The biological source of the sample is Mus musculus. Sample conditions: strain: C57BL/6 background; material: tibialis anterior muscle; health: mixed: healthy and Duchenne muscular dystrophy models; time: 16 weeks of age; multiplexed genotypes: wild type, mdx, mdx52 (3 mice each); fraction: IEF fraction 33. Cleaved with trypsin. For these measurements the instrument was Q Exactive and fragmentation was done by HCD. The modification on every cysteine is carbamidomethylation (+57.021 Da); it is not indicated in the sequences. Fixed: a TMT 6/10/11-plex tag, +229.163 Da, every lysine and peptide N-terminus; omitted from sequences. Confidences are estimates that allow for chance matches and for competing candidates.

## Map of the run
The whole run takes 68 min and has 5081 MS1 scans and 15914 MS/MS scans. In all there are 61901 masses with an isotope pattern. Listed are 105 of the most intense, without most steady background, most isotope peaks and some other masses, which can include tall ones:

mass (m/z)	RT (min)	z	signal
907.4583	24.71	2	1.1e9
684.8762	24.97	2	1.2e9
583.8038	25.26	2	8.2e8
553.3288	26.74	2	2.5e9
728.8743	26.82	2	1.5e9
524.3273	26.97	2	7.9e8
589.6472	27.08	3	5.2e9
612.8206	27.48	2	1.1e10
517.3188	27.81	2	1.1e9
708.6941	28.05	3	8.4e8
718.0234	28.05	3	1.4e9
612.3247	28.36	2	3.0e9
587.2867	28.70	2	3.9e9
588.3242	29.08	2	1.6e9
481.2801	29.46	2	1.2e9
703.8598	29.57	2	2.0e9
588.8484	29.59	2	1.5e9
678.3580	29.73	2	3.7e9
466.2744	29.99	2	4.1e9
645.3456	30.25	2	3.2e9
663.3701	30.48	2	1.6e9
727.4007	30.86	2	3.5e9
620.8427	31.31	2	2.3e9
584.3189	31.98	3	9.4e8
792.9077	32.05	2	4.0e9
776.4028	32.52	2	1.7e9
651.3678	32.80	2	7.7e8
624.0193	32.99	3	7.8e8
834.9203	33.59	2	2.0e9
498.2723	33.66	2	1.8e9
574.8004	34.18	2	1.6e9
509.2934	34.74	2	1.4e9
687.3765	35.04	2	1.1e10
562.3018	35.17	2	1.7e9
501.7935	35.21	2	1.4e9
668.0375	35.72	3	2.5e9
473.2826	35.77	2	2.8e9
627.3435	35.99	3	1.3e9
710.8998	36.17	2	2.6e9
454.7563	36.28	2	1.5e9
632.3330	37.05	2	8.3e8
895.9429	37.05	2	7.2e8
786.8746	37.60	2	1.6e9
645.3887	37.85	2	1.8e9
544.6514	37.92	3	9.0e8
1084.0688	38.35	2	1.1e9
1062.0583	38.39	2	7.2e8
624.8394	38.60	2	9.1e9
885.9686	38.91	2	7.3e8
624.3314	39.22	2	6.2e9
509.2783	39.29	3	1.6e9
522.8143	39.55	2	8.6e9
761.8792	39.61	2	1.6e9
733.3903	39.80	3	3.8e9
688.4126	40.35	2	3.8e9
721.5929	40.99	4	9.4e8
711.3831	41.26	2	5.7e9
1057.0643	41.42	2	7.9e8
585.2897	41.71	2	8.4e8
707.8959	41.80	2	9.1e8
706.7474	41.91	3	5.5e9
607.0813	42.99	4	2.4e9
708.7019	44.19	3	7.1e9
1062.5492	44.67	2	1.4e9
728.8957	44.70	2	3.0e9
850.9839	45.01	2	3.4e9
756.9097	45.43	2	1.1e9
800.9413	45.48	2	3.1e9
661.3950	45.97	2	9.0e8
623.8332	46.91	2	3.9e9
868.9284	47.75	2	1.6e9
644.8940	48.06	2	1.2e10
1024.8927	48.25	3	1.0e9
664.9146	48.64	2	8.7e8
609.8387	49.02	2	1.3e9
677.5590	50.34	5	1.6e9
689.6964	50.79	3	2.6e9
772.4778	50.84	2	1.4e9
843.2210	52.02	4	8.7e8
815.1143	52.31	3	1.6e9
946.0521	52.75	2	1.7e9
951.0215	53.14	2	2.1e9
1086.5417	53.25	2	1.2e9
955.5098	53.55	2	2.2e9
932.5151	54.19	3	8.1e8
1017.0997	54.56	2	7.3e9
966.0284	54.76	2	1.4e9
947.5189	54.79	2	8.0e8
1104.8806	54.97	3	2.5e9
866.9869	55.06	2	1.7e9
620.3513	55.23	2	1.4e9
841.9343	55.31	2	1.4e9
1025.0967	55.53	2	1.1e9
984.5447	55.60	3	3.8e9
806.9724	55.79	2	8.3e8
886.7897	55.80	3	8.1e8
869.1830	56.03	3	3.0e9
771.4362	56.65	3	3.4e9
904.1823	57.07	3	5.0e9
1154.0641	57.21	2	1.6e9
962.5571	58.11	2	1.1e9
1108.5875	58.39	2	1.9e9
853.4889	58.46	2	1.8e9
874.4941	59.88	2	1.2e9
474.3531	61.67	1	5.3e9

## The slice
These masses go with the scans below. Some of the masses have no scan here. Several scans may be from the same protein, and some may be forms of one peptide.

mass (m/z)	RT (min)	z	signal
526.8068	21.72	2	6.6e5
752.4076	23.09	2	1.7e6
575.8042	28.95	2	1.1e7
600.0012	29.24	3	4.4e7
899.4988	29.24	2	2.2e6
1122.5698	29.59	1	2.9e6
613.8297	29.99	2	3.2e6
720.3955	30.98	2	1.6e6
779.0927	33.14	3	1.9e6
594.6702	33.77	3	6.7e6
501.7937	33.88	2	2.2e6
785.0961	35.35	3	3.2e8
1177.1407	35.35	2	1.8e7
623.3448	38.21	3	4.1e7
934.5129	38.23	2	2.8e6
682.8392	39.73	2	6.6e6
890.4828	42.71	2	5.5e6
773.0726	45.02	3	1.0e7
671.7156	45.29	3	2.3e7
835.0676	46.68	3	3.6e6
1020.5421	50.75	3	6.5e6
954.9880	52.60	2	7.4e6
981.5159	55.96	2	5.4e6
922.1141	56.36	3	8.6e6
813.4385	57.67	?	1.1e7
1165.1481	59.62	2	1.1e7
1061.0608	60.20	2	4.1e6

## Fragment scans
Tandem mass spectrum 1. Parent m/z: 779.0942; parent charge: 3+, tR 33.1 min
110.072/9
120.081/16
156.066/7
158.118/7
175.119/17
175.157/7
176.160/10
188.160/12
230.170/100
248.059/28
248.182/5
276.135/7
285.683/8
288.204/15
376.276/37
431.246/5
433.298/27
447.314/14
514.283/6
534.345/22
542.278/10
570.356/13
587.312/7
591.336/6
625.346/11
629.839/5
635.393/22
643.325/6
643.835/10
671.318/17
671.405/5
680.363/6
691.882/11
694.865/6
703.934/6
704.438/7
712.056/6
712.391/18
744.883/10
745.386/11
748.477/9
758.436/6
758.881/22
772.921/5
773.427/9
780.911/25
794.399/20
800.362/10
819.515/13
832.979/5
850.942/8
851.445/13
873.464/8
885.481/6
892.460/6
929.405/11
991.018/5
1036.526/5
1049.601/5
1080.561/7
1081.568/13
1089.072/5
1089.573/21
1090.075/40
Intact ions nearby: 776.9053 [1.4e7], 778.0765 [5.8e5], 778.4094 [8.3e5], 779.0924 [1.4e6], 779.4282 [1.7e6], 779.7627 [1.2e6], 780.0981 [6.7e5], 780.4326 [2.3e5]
Potential peptides:
- D(-h2o)SQEEEKTEALTSAK, medium, 65%
- DS(-h2o)QEEEKTEALTSAK, very low, 15%
Source protein: Gelsolin (Gsn, P13020)
Fragment matches, assuming the first:
230.170 tag ion
376.276 y1+
447.314 y2+
514.283 a3+
534.345 y3+
542.278 b3+
635.393 y4+
643.325 a4+
643.835 b7++
671.318 b4+
703.934 y9++
704.438 y9++ isotope
748.477 y5+
758.881 b9++
794.399 b10++
800.362 b5+
819.515 y6+
832.979 y11++
850.942 b11++
851.445 b11++ isotope
892.460 b12-H2O++
929.405 b6+
1049.601 y8+

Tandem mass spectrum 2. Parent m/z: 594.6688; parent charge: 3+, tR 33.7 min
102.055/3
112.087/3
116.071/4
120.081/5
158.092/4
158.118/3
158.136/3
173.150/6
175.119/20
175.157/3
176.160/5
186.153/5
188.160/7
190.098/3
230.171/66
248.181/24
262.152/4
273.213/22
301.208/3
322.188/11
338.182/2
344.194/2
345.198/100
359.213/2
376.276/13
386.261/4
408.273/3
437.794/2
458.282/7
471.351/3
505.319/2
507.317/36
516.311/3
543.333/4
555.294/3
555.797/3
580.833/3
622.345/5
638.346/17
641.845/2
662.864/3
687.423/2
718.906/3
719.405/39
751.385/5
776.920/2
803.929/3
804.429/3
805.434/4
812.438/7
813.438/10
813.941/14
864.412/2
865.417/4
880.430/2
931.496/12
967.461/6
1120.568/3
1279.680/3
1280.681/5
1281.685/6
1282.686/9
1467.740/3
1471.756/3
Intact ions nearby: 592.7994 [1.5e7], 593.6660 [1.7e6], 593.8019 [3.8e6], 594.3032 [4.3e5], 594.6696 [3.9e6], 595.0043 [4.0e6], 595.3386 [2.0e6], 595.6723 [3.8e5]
Potential peptides:
- N(deam)LKSEEDMK, high, 99%
Source protein: Myoglobin (Mb, P04247)
Fragment matches:
102.055 imm. E
230.171 tag ion
345.198 b1+
376.276 y1+
408.273 b3++
458.282 b2+
471.351 LK internal
507.317 y2+
516.311 b5++
580.833 b6++
622.345 y3+
638.346 b7++
662.864 y7++
687.423 LKSE internal
719.405 y8++
751.385 y4+
880.430 y5+
967.461 y6+

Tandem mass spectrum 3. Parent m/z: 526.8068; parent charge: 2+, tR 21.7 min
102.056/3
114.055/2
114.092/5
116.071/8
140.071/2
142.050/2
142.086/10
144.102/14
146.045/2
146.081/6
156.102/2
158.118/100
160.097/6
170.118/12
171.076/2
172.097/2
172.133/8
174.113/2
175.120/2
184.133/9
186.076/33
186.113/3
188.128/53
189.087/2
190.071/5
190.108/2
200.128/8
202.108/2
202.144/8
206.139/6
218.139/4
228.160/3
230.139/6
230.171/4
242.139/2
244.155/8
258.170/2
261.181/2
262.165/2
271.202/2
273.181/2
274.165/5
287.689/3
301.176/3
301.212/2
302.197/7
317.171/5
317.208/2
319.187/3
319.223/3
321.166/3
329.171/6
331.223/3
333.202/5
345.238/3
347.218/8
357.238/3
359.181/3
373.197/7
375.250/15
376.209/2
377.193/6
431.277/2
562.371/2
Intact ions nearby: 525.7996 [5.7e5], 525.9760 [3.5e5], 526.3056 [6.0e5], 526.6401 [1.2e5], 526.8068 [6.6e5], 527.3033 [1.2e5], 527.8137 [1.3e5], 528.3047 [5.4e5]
Potential peptides: unknown

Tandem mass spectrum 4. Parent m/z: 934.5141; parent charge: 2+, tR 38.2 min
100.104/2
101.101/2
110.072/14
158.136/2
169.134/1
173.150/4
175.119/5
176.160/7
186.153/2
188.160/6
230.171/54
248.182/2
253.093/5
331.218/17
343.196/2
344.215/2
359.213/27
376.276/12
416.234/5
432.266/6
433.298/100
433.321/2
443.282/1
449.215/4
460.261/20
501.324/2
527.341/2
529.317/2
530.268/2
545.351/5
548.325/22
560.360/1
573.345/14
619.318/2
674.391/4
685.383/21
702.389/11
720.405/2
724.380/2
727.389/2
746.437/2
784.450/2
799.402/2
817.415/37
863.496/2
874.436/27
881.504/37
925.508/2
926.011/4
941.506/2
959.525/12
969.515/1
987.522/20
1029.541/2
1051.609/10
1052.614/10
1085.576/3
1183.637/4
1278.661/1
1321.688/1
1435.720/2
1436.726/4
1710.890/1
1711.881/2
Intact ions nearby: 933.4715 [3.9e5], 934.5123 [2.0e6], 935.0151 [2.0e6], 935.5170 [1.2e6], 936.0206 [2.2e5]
Potential peptides:
- ETLEDGLPVHDGK, high, 99%
Source protein: Heme oxygenase 2 (Hmox2, O70252)
Fragment matches:
110.072 imm. H
230.171 tag ion
253.093 HD internal
331.218 a1+
359.213 b1+
376.276 y1+
432.266 a2+
433.298 y2+
449.215 PVHD internal
460.261 b2+
545.351 a3+
548.325 y3+
573.345 b3+
674.391 a4+
685.383 y4+
702.389 b4+
784.450 y5+
799.402 b5-H2O+
817.415 b5+
863.496 y6-H2O+
874.436 b6+
881.504 y6+
925.508 precursor-H2O++
926.011 precursor-H2O++ isotope
959.525 a7+
969.515 b7-H2O+
987.522 b7+
1051.609 y8+
1052.614 y8+ isotope
1183.637 b9+
1278.661 y10-NH3+
1435.720 b11+

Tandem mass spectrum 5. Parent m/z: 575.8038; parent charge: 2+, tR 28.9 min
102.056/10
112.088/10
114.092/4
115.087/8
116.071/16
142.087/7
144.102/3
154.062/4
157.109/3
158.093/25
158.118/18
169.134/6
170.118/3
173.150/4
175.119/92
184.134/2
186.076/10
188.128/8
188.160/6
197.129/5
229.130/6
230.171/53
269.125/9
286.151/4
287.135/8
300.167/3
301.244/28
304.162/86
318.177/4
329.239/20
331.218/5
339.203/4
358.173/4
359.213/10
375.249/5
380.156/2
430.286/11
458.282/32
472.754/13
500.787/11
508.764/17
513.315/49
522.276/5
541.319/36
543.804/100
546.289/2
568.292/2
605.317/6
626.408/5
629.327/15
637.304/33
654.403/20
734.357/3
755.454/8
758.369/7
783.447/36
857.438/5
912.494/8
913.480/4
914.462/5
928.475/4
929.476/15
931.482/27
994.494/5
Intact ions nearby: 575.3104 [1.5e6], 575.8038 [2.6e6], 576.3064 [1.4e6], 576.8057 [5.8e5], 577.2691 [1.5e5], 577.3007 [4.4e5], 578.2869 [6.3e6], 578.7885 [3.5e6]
Potential peptides:
- VEM(ox)LEER, fairly high, 85%
- LDM(ox)EIER, very low, 10%
Source protein: Nitric oxide synthase 1 (Nos1, Q9Z0J4)
Fragment matches, assuming the first:
102.056 imm. E
112.088 imm. R-NH3
157.109 y1-H2O+
158.093 y1-NH3+
175.119 y1+
230.171 tag ion
286.151 y2-H2O+
287.135 y2-NH3+
301.244 a1+
304.162 y2+
329.239 b1+
430.286 a2+
458.282 b2+
541.319 b3-CH4SO+
543.804 precursor-CH4SO++
546.289 y4+
605.317 b3+
629.327 y5-CH4SO+
654.403 b4-CH4SO+
758.369 y6-CH4SO+
783.447 b5-CH4SO+
912.494 b6-CH4SO+

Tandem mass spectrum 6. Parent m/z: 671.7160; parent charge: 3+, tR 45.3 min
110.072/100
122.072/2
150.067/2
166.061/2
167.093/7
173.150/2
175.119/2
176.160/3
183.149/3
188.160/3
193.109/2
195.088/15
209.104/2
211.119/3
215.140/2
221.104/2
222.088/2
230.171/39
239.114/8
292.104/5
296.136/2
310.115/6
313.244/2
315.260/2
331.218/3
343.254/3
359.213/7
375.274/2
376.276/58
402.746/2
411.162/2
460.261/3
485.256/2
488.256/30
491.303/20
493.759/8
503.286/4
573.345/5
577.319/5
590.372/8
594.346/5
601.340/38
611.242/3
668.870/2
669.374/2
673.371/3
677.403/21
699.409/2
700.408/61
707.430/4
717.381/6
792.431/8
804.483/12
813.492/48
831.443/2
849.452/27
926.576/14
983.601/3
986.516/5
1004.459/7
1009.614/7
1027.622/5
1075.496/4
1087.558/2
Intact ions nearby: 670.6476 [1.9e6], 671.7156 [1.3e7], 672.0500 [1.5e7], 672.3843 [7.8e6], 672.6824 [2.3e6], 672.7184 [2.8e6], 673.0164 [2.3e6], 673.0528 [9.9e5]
Potential peptides:
- EEIVLLTHGDSVDK, high, 99%
Source protein: GMP synthase [glutamine-hydrolyzing] (Gmps, Q3THK7)
Fragment matches:
110.072 imm. H
167.093 HG-CO internal
195.088 HG internal
211.119 TH-CO internal
215.140 LT internal
221.104 TH-H2O internal
230.171 tag ion
239.114 TH internal
296.136 THG internal
310.115 HGD internal
331.218 a1+
359.213 b1+
376.276 y1+
411.162 THGD internal
460.261 a2+
488.256 b2+
491.303 y2+
493.759 y7++
573.345 a3+
590.372 y3+
601.340 b3+
668.870 b10++
669.374 b10++ isotope
677.403 y4+
700.408 b4+
792.431 y5+
813.492 b5+
831.443 y6-H2O+
849.452 y6+
926.576 b6+
986.516 y7+
1009.614 b7-H2O+
1027.622 b7+
1087.558 y8+

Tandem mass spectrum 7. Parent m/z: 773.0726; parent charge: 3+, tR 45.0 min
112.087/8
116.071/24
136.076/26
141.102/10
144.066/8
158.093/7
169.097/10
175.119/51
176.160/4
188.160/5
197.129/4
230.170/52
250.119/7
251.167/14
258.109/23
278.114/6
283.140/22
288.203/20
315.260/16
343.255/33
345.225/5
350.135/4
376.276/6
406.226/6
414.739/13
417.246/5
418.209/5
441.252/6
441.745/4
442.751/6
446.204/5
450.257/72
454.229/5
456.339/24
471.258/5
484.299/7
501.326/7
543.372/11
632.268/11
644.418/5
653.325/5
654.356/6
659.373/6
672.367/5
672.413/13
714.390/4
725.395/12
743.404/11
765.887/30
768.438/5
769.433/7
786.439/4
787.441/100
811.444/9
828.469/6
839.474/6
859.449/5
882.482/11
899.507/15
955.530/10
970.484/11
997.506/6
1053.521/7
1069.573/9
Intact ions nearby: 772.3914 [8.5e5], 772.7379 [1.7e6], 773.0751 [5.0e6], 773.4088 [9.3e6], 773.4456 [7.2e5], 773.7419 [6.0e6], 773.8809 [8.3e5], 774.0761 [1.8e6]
Potential peptides:
- LLSEDPANYADAPTEGIRR, high, 99%
Source protein: 5-oxoprolinase (Oplah, Q8K010)
Fragment matches:
112.087 imm. R-NH3
136.076 imm. Y
141.102 PA-CO internal
158.093 y1-NH3+
169.097 PA internal
175.119 y1+
230.170 tag ion
250.119 NY-CO internal
251.167 y4++
258.109 ADA internal
278.114 NY internal
283.140 PAN internal
315.260 a1+
343.255 b1+
350.135 YAD internal
406.226 y7-NH3++
414.739 y7++
441.252 y8-H2O++
441.745 y8-NH3++
446.204 PANY internal
450.257 y8++
456.339 b2+
484.299 y4-NH3+
501.326 y4+
543.372 b3+
632.268 PANYAD internal
644.418 a4+
654.356 PTEGIR internal
672.413 b4+
714.390 y6-NH3+
765.887 y14++
769.433 b5-H2O+
787.441 b5+
811.444 y7-NH3+
828.469 y7+
882.482 y8-NH3+
899.507 y8+
955.530 b7+
997.506 y9-NH3+
1069.573 b8+

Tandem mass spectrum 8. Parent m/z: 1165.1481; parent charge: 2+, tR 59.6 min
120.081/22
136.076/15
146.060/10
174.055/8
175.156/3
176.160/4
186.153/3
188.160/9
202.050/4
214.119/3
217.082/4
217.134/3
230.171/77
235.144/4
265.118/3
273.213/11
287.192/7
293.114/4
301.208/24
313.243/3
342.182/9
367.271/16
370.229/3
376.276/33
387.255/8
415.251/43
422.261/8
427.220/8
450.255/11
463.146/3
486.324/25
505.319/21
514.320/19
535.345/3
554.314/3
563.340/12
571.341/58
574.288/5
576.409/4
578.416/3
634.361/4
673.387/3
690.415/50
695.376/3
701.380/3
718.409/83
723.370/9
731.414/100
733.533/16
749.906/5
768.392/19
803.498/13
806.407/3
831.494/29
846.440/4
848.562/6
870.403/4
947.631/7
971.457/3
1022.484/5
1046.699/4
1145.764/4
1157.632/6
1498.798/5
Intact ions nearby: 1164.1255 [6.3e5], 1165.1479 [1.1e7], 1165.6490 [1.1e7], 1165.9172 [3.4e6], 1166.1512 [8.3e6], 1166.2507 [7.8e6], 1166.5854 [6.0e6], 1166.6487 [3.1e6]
Potential peptides:
- ANVGFLPPFPTLDPEEK, high, 99%
Source protein: Afamin (Afm, O89020)
Fragment matches:
120.081 imm. F
214.119 NV internal
230.171 tag ion
273.213 a1+
301.208 b1+
342.182 PPF internal
376.276 y1+
387.255 a2+
415.251 b2+
427.220 PTLD internal
486.324 a3+
505.319 y2+
514.320 b3+
554.314 b4-NH3+
571.341 b4+
634.361 y3+
690.415 a5+
701.380 y10++
718.409 b5+
731.414 y4+
749.906 y11++
803.498 a6+
831.494 b6+
846.440 y5+
1157.632 y8+
1498.798 y11+

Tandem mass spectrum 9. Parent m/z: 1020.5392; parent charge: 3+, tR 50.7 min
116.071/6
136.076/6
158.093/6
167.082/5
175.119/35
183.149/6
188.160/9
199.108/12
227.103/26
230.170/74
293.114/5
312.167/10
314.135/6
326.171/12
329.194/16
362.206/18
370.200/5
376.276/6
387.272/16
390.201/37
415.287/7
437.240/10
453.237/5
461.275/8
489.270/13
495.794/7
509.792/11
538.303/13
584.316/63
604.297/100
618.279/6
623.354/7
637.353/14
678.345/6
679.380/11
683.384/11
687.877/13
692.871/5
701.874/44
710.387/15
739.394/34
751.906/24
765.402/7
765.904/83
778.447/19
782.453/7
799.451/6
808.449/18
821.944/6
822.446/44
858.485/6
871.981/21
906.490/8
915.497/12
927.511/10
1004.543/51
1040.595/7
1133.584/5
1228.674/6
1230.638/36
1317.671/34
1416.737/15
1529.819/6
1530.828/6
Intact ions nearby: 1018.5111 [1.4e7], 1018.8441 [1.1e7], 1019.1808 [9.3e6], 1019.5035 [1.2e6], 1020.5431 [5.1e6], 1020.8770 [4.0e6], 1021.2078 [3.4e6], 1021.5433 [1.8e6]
Potential peptides:
- CVDGKGPTEQLVSPEPEVYEIVR, fairly high, 90%
Source protein: Protein phosphatase 1B (Ppm1b, P36993)
Fragment matches:
136.076 imm. Y
158.093 y1-NH3+
175.119 y1+
199.108 PT internal
227.103 PE internal
230.170 tag ion
293.114 YE internal
314.135 SPE internal
326.171 PEV internal
362.206 a1+
387.272 y3+
390.201 b1+
415.287 GK internal
461.275 a2+
489.270 b2+
509.792 b5++
538.303 b6++
604.297 b3+
618.279 PEVYE internal
637.353 b8++
679.380 y5+
692.871 b9-H2O++
701.874 b9++
765.904 b10++
778.447 y6+
822.446 b11++
871.981 b12++
906.490 b13-H2O++
915.497 b13++
1004.543 y8+
1133.584 y9+
1228.674 y20++
1230.638 y10+
1317.671 y11+
1416.737 y12+
1529.819 y13+
1530.828 y13+ isotope

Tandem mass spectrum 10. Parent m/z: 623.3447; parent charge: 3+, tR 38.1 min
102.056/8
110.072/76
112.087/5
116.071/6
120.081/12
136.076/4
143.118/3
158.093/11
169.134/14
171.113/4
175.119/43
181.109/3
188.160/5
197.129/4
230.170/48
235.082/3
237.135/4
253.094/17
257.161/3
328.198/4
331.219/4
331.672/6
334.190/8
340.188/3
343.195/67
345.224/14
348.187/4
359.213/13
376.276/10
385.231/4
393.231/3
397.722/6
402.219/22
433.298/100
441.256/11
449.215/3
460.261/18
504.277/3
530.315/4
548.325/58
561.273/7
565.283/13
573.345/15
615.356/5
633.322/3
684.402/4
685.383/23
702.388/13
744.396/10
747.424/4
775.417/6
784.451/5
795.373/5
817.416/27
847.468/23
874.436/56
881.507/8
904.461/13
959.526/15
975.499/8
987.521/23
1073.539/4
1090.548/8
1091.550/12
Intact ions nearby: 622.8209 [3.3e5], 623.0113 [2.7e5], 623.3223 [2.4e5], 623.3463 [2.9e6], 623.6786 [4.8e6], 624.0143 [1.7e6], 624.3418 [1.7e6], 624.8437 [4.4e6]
The same neutral mass as scan 4, at another charge and at about the same time. Shared peaks include that scan's b6+, b7+, y1+, y2+, y3+, y4+, y5+ and y6+.
Potential peptides:
- ETLEDGLPVHDGK, high, 99%
Source protein: Heme oxygenase 2 (Hmox2, O70252)
Fragment matches:
102.056 imm. E
110.072 imm. H
143.118 GL-CO internal
169.134 PV-CO internal
171.113 GL internal
197.129 PV internal
230.170 tag ion
237.135 VH internal
253.094 HD internal
331.219 a1+
334.190 y4-H2O++
343.195 y4++
359.213 b1+
376.276 y1+
433.298 y2+
441.256 y6++
449.215 PVHD internal
460.261 b2+
530.315 y3-H2O+
548.325 y3+
573.345 b3+
685.383 y4+
702.388 b4+
784.451 y5+
817.416 b5+
874.436 b6+
881.507 y6+
959.526 a7+
987.521 b7+

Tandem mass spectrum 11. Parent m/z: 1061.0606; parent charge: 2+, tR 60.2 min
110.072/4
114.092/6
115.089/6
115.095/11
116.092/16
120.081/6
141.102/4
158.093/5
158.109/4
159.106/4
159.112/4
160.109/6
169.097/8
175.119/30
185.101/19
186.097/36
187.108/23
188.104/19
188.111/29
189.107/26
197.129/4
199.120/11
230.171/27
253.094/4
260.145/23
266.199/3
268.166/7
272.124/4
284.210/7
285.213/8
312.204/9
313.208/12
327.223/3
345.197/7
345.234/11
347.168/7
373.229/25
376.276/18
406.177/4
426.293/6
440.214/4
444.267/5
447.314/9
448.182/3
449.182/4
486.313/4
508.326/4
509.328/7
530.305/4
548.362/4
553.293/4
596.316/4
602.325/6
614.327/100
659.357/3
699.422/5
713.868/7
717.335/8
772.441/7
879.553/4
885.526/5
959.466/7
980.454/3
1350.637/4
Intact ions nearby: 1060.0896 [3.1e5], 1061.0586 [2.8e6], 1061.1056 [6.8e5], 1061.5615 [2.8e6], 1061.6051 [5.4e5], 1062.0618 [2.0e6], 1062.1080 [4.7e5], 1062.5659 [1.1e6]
Potential peptides: not identified

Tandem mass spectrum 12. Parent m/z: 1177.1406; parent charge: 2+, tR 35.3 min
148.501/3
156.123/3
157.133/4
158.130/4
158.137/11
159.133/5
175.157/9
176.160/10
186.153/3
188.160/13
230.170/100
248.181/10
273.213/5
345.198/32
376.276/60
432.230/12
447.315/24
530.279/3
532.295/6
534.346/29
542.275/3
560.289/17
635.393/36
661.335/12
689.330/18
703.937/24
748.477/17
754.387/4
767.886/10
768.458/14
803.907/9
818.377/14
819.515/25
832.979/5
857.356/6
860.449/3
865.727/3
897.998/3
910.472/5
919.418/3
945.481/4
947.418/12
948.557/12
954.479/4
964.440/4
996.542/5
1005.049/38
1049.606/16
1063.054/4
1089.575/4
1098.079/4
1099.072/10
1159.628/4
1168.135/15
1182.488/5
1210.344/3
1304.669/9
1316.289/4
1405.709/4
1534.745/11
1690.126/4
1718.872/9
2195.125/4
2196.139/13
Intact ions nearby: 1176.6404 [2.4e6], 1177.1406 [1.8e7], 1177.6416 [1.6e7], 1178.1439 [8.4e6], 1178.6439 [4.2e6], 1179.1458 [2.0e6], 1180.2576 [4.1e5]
Potential peptides:
- DSQEEEKTEALTSAK, high, 99%
Source protein: Gelsolin (Gsn, P13020)
Fragment matches:
230.170 tag ion
345.198 b1+
376.276 y1+
432.230 b2+
447.315 y2+
532.295 a3+
534.346 y3+
542.275 b3-H2O+
560.289 b3+
635.393 y4+
661.335 a4+
689.330 b4+
703.937 y9++
748.477 y5+
767.886 b9++
768.458 y10++
818.377 b5+
819.515 y6+
832.979 y11++
910.472 b12++
919.418 a6+
945.481 b13-NH3++
947.418 b6+
948.557 y7+
1005.049 y14++
1049.606 y8+
1168.135 precursor-H2O++
1304.669 b7+
1718.872 b11+

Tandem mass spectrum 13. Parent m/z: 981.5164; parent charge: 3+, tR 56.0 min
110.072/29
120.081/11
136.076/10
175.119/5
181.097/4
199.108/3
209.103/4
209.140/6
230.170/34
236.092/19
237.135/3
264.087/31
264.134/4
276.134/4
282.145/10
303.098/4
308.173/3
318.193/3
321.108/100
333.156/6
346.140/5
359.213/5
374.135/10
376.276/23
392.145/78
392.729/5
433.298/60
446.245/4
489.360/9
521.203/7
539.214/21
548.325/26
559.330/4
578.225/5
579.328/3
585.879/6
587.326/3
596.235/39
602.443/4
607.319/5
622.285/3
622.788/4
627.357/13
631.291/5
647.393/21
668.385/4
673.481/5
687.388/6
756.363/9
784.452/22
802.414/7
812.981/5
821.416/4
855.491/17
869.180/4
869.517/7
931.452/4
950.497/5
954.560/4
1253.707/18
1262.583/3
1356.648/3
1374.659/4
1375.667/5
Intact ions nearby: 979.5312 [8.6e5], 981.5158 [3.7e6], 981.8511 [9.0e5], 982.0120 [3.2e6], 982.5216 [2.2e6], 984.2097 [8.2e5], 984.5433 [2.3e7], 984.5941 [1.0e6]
Potential peptides:
- SELQDEENSLHVVVNCGEALLK as its M+1 isotope, fairly high, 95%
Source protein: E3 ubiquitin-protein ligase UBR3 (Ubr3, Q5U430)
Fragment matches:
110.072 imm. H
230.170 tag ion
376.276 y1+
446.245 b2+
489.360 y2+
559.330 b3+
602.443 y3+
673.481 y4+
687.388 b4+
756.363 b11++
784.452 y12++
802.414 b5+
931.452 b6+
1356.648 b10-H2O+
1374.659 b10+
1375.667 b10+ isotope

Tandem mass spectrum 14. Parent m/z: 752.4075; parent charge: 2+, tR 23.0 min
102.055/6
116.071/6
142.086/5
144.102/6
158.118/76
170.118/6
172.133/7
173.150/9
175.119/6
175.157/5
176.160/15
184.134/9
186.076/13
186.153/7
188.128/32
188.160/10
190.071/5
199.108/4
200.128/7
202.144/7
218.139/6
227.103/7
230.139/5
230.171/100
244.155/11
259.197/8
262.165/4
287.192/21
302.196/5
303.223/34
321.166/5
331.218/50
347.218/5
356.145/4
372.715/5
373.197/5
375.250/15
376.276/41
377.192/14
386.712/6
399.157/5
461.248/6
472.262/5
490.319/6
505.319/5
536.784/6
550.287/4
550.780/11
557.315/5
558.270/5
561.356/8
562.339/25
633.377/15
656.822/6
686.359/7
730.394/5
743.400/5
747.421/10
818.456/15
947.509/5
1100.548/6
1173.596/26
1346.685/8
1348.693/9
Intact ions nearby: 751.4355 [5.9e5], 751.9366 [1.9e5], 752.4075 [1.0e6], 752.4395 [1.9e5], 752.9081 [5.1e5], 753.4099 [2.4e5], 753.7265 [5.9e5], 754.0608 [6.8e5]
Potential peptides:
- TPEEANAGEK, high, 99%
Source protein: CapZ-interacting protein (Rcsd1, Q3UZA1)
Fragment matches:
102.055 imm. E
230.171 tag ion
303.223 a1+
331.218 b1+
356.145 PEE internal
376.276 y1+
505.319 y2+
557.315 b3+
562.339 y3+
633.377 y4+
686.359 b4+
730.394 y5-NH3+
743.400 precursor-H2O++
747.421 y5+
818.456 y6+
947.509 y7+
1173.596 y9+

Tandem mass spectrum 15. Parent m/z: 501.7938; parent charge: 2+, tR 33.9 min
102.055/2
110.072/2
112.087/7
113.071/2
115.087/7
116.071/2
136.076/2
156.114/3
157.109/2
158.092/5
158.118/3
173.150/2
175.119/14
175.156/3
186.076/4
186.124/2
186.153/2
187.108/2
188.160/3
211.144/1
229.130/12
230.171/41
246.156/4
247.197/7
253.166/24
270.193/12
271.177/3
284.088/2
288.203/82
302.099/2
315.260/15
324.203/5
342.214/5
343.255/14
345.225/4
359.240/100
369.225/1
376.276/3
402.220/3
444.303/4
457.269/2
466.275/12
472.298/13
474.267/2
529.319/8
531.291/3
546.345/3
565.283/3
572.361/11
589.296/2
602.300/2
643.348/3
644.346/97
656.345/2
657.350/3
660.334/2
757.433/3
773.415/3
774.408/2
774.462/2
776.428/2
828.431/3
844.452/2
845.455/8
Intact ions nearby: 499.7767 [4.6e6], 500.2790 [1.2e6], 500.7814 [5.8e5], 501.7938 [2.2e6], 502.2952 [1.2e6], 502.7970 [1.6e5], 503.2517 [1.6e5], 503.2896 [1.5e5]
Potential peptides:
- LDADLAR, fairly high, 90%
Source protein: Inhibitor of growth protein 5 (Ing5, Q9D8Y8)
Fragment matches:
112.087 imm. R-NH3
157.109 y1-H2O+
158.092 y1-NH3+
175.119 y1+
229.130 y2-NH3+
230.171 tag ion
246.156 y2+
302.099 DAD internal
315.260 a1+
342.214 y3-NH3+
343.255 b1+
359.240 y3+
474.267 y4+
529.319 b3+
644.346 b4+
660.334 y6+
757.433 b5+

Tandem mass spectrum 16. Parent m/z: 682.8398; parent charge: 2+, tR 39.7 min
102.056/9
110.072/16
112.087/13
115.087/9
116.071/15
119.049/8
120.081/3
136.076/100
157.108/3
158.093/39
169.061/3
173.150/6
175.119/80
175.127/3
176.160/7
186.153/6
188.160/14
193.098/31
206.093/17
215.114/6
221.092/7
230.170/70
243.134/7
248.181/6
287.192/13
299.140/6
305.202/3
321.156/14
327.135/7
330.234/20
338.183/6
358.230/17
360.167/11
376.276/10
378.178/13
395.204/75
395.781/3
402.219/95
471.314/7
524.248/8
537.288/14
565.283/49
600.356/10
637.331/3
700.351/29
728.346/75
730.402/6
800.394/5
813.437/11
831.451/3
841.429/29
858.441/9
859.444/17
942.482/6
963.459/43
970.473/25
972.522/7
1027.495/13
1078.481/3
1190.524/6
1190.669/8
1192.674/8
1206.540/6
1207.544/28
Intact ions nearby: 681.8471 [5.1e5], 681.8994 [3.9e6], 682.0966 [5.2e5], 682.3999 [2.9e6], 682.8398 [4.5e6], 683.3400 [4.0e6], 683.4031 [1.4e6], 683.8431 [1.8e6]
Potential peptides:
- GDYYLEGYR, high, 99%
Source protein: Protein-L-isoaspartate O-methyltransferase domain-containing protein 1 (Pcmtd1, P59913)
Fragment matches:
102.056 imm. E
112.087 imm. R-NH3
136.076 imm. Y
157.108 y1-H2O+
158.093 y1-NH3+
175.119 y1+
193.098 GY-CO internal
221.092 GY internal
230.170 tag ion
243.134 LE internal
287.192 b1+
299.140 YY-CO internal
321.156 y2-NH3+
327.135 YY internal
338.183 y2+
378.178 y3-NH3+
395.204 y3+
402.219 b2+
524.248 y4+
537.288 a3+
565.283 b3+
637.331 y5+
700.351 a4+
728.346 b4+
800.394 y6+
813.437 a5+
841.429 b5+
942.482 a6+
963.459 y7+
970.473 b6+
1027.495 b7+
1078.481 y8+

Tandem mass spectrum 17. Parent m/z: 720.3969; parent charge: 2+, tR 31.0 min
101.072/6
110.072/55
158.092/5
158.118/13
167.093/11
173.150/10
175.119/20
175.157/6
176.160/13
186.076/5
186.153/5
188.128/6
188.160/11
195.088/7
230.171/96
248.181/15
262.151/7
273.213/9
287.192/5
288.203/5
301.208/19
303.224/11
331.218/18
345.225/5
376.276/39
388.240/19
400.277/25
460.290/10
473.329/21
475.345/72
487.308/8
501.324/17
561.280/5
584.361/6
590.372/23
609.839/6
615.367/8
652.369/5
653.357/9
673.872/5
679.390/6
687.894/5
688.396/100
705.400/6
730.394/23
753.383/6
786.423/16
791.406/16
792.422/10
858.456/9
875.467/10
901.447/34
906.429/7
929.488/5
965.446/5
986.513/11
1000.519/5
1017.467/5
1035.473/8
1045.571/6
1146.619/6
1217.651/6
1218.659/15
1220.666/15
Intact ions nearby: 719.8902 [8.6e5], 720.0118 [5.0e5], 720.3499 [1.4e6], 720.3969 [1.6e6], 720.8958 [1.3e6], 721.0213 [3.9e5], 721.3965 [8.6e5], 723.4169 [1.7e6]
Potential peptides:
- TGLM(ox)SDDVK, high, 99%
Source protein: HECT-type E3 ubiquitin transferase (Herc1, E9PZP8)
Fragment matches:
230.171 tag ion
303.224 a1+
331.218 b1+
376.276 y1+
388.240 b2+
473.329 a3+
475.345 y2+
501.324 b3+
584.361 b4-CH4SO+
590.372 y3+
688.396 precursor-CH4SO++
705.400 y4+
786.423 b6-CH4SO+
875.467 y6-CH4SO+
901.447 b7-CH4SO+
965.446 b7+
1000.519 b8-CH4SO+
1045.571 y8-CH4SO+

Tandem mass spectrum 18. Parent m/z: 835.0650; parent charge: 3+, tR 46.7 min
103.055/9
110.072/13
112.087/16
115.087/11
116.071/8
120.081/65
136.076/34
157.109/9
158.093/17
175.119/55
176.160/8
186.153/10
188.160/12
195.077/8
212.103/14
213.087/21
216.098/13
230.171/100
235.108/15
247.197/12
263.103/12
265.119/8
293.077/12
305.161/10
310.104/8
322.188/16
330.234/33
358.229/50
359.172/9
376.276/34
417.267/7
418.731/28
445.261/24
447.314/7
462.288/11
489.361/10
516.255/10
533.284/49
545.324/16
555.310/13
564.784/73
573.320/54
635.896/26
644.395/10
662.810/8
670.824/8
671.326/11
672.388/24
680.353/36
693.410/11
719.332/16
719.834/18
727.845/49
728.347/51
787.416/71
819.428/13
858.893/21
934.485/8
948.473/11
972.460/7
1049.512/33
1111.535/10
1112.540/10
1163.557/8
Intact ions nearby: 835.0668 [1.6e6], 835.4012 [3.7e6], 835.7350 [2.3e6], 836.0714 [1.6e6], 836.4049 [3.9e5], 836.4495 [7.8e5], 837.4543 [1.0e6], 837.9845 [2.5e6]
Potential peptides:
- QSQVDFDNPDYERFPNFR, high, 99%
Source protein: Hypoxia-inducible factor 1-alpha inhibitor (Hif1an, Q8BLR9)
Fragment matches:
112.087 imm. R-NH3
120.081 imm. F
136.076 imm. Y
157.109 y1-H2O+
158.093 y1-NH3+
175.119 y1+
212.103 NP internal
213.087 PD internal
216.098 SQ internal
230.171 tag ion
235.108 DF-CO internal
263.103 DF internal
305.161 y2-NH3+
322.188 y2+
330.234 a1+
358.229 b1+
359.172 FPN internal
417.267 a2+
418.731 y6++
445.261 b2+
516.255 y4-NH3+
533.284 y4+
545.324 a3+
555.310 b3-H2O+
564.784 y8++
573.320 b3+
644.395 a4+
670.824 y10++
671.326 y10++ isotope
672.388 b4+
680.353 y5+
719.332 y11-NH3++
719.834 y11-NH3++ isotope
727.845 y11++
728.347 y11++ isotope
787.416 b5+
819.428 y6-NH3+
858.893 y13++
934.485 b6+
948.473 y7-NH3+
1049.512 b7+
1111.535 y8-NH3+
1112.540 y8-NH3+ isotope
1163.557 b8+

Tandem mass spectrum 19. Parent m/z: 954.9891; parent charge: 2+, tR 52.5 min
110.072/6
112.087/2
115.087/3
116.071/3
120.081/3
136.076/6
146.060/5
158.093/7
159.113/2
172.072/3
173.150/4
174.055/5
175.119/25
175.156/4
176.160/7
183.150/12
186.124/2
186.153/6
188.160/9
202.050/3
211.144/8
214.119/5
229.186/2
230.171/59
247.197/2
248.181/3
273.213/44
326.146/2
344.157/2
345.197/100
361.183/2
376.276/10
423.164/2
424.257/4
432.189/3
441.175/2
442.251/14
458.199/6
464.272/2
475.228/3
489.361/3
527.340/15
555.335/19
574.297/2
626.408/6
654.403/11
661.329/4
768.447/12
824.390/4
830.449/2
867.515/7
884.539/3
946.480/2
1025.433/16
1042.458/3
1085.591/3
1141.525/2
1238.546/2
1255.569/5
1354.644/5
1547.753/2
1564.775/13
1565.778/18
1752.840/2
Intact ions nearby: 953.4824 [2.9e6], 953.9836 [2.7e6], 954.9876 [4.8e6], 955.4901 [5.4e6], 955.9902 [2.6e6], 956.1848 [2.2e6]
Potential peptides:
- DPIVNVW(diox)YSVNGER, fairly high, 90%
Source protein: Eukaryotic translation initiation factor 3 subunit I (Eif3i, Q9QZD9)
Fragment matches:
112.087 imm. R-NH3
136.076 imm. Y
158.093 y1-NH3+
172.072 NG internal
175.119 y1+
183.150 PI-CO internal
186.124 VN-CO internal
211.144 PI internal
214.119 VN internal
230.171 tag ion
344.157 y3-NH3+
345.197 b1+
361.183 y3+
424.257 PIVN internal
432.189 NVW(diox) internal
442.251 b2+
458.199 y4-NH3+
475.228 y4+
527.340 a3+
555.335 b3+
574.297 y5+
626.408 a4+
654.403 b4+
661.329 y6+
768.447 b5+
824.390 y7+
867.515 b6+
946.480 precursor-NH3++
1025.433 y8-NH3+
1042.458 y8+
1085.591 b7+
1141.525 y9+
1238.546 y10-NH3+
1255.569 y10+
1354.644 y11+
1547.753 y13-NH3+
1564.775 y13+
1565.778 y13+ isotope

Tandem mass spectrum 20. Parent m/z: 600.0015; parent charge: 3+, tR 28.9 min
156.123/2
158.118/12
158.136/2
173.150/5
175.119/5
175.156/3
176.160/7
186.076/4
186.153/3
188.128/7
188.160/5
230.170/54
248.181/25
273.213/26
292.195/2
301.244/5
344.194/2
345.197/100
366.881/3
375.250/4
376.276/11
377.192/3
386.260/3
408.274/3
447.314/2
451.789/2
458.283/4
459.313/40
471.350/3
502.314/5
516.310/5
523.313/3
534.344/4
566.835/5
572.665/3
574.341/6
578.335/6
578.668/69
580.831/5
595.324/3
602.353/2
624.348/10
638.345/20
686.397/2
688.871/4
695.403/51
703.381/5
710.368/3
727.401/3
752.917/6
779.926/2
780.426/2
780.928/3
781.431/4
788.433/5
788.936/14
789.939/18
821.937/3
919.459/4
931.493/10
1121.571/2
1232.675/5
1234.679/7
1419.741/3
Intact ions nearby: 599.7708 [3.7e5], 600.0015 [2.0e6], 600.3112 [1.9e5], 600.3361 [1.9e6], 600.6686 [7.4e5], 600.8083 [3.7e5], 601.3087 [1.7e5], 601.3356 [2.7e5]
Relative to scan 2, this peptide measures about 16.00 Da heavier. Recurring here: that scan's b1+, b2+, b3++, b5++, b6++ and y1+. Moved by the same mass, divided by the ion's charge: that scan's y2+ to 523.313, y3+ to 638.345, y8++ to 727.401.
Potential peptides:
- N(deam)LKSEEDM(ox)K, high, 99%
Source protein: Myoglobin (Mb, P04247)
Fragment matches:
230.170 tag ion
345.197 b1+
376.276 y1+
408.274 b3++
451.789 b4++
458.283 b2+
459.313 y2-CH4SO+
516.310 b5++
523.313 y2+
574.341 y3-CH4SO+
578.668 precursor-CH4SO+++
580.831 b6++
638.345 y3+
695.403 y8-CH4SO++
703.381 y4-CH4SO+
727.401 y8++
919.459 y6-CH4SO+

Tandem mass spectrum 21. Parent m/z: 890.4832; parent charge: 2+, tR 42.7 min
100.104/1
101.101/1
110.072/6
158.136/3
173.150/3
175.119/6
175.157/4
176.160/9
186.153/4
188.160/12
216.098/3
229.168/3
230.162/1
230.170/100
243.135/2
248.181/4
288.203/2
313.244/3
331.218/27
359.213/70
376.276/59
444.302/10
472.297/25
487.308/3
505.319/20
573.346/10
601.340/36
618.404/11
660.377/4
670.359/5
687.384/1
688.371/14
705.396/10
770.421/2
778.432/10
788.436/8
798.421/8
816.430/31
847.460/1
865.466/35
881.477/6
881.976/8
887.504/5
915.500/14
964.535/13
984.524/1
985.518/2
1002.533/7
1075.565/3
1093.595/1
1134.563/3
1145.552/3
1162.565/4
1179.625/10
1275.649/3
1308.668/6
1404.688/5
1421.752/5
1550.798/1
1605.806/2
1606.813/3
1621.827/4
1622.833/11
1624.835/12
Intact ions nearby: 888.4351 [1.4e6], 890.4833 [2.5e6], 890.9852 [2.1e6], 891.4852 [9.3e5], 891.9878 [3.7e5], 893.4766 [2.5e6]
Potential peptides:
- ELESQVSCLEK, high, 99%
Source protein: Ribosome-binding protein 1 (Rrbp1, Q99PL5)
Fragment matches:
216.098 SQ internal
230.170 tag ion
243.135 LE internal
331.218 a1+
359.213 b1+
376.276 y1+
444.302 a2+
472.297 b2+
487.308 y2-H2O+
505.319 y2+
573.346 a3+
601.340 b3+
618.404 y3+
660.377 a4+
670.359 b4-H2O+
688.371 b4+
778.432 y4+
788.436 a5+
798.421 b5-H2O+
816.430 b5+
847.460 y5-H2O+
865.466 y5+
881.477 precursor-H2O++
881.976 precursor-NH3++
887.504 a6+
915.500 b6+
964.535 y6+
984.524 b7-H2O+
1002.533 b7+
1075.565 y7-NH3+
1134.563 a8+
1162.565 b8+
1179.625 y8+
1275.649 b9+
1308.668 y9+
1404.688 b10+
1421.752 y10+

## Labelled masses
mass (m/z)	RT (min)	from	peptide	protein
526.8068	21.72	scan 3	no label	-
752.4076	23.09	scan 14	TPEEANAGEK	Rcsd1
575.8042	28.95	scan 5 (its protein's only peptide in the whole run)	VEM(ox)LEER	Nos1 (rests on one peptide)
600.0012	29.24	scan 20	N(deam)LKSEEDM(ox)K	Mb
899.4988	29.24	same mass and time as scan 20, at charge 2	N(deam)LKSEEDM(ox)K	Mb
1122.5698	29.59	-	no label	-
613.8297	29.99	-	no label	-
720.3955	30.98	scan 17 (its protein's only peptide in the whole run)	TGLM(ox)SDDVK	Herc1 (rests on one peptide)
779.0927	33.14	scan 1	D(-h2o)SQEEEKTEALTSAK (site uncertain)	Gsn
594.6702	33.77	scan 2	N(deam)LKSEEDMK	Mb
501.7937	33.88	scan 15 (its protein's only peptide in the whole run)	LDADLAR	Ing5 (rests on one peptide)
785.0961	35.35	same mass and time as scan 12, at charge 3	DSQEEEKTEALTSAK	Gsn
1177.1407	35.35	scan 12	DSQEEEKTEALTSAK	Gsn
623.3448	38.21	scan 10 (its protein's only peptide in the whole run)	ETLEDGLPVHDGK	Hmox2 (rests on one peptide)
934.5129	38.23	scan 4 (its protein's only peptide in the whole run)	ETLEDGLPVHDGK	Hmox2 (rests on one peptide)
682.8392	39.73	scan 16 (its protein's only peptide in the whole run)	GDYYLEGYR	Pcmtd1 (rests on one peptide)
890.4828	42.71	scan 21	ELESQVSCLEK	Rrbp1
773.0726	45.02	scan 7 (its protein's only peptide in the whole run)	LLSEDPANYADAPTEGIRR	Oplah (rests on one peptide)
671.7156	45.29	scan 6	EEIVLLTHGDSVDK	Gmps
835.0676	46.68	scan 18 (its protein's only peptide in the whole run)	QSQVDFDNPDYERFPNFR	Hif1an (rests on one peptide)
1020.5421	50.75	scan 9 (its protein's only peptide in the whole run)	CVDGKGPTEQLVSPEPEVYEIVR	Ppm1b (rests on one peptide)
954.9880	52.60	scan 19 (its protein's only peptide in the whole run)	DPIVNVW(diox)YSVNGER	Eif3i (rests on one peptide)
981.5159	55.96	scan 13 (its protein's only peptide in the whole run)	SELQDEENSLHVVVNCGEALLK as its M+1 isotope	Ubr3 (rests on one peptide)
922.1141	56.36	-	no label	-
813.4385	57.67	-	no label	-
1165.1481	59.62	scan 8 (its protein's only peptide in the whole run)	ANVGFLPPFPTLDPEEK	Afm (rests on one peptide)
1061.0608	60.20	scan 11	no label	-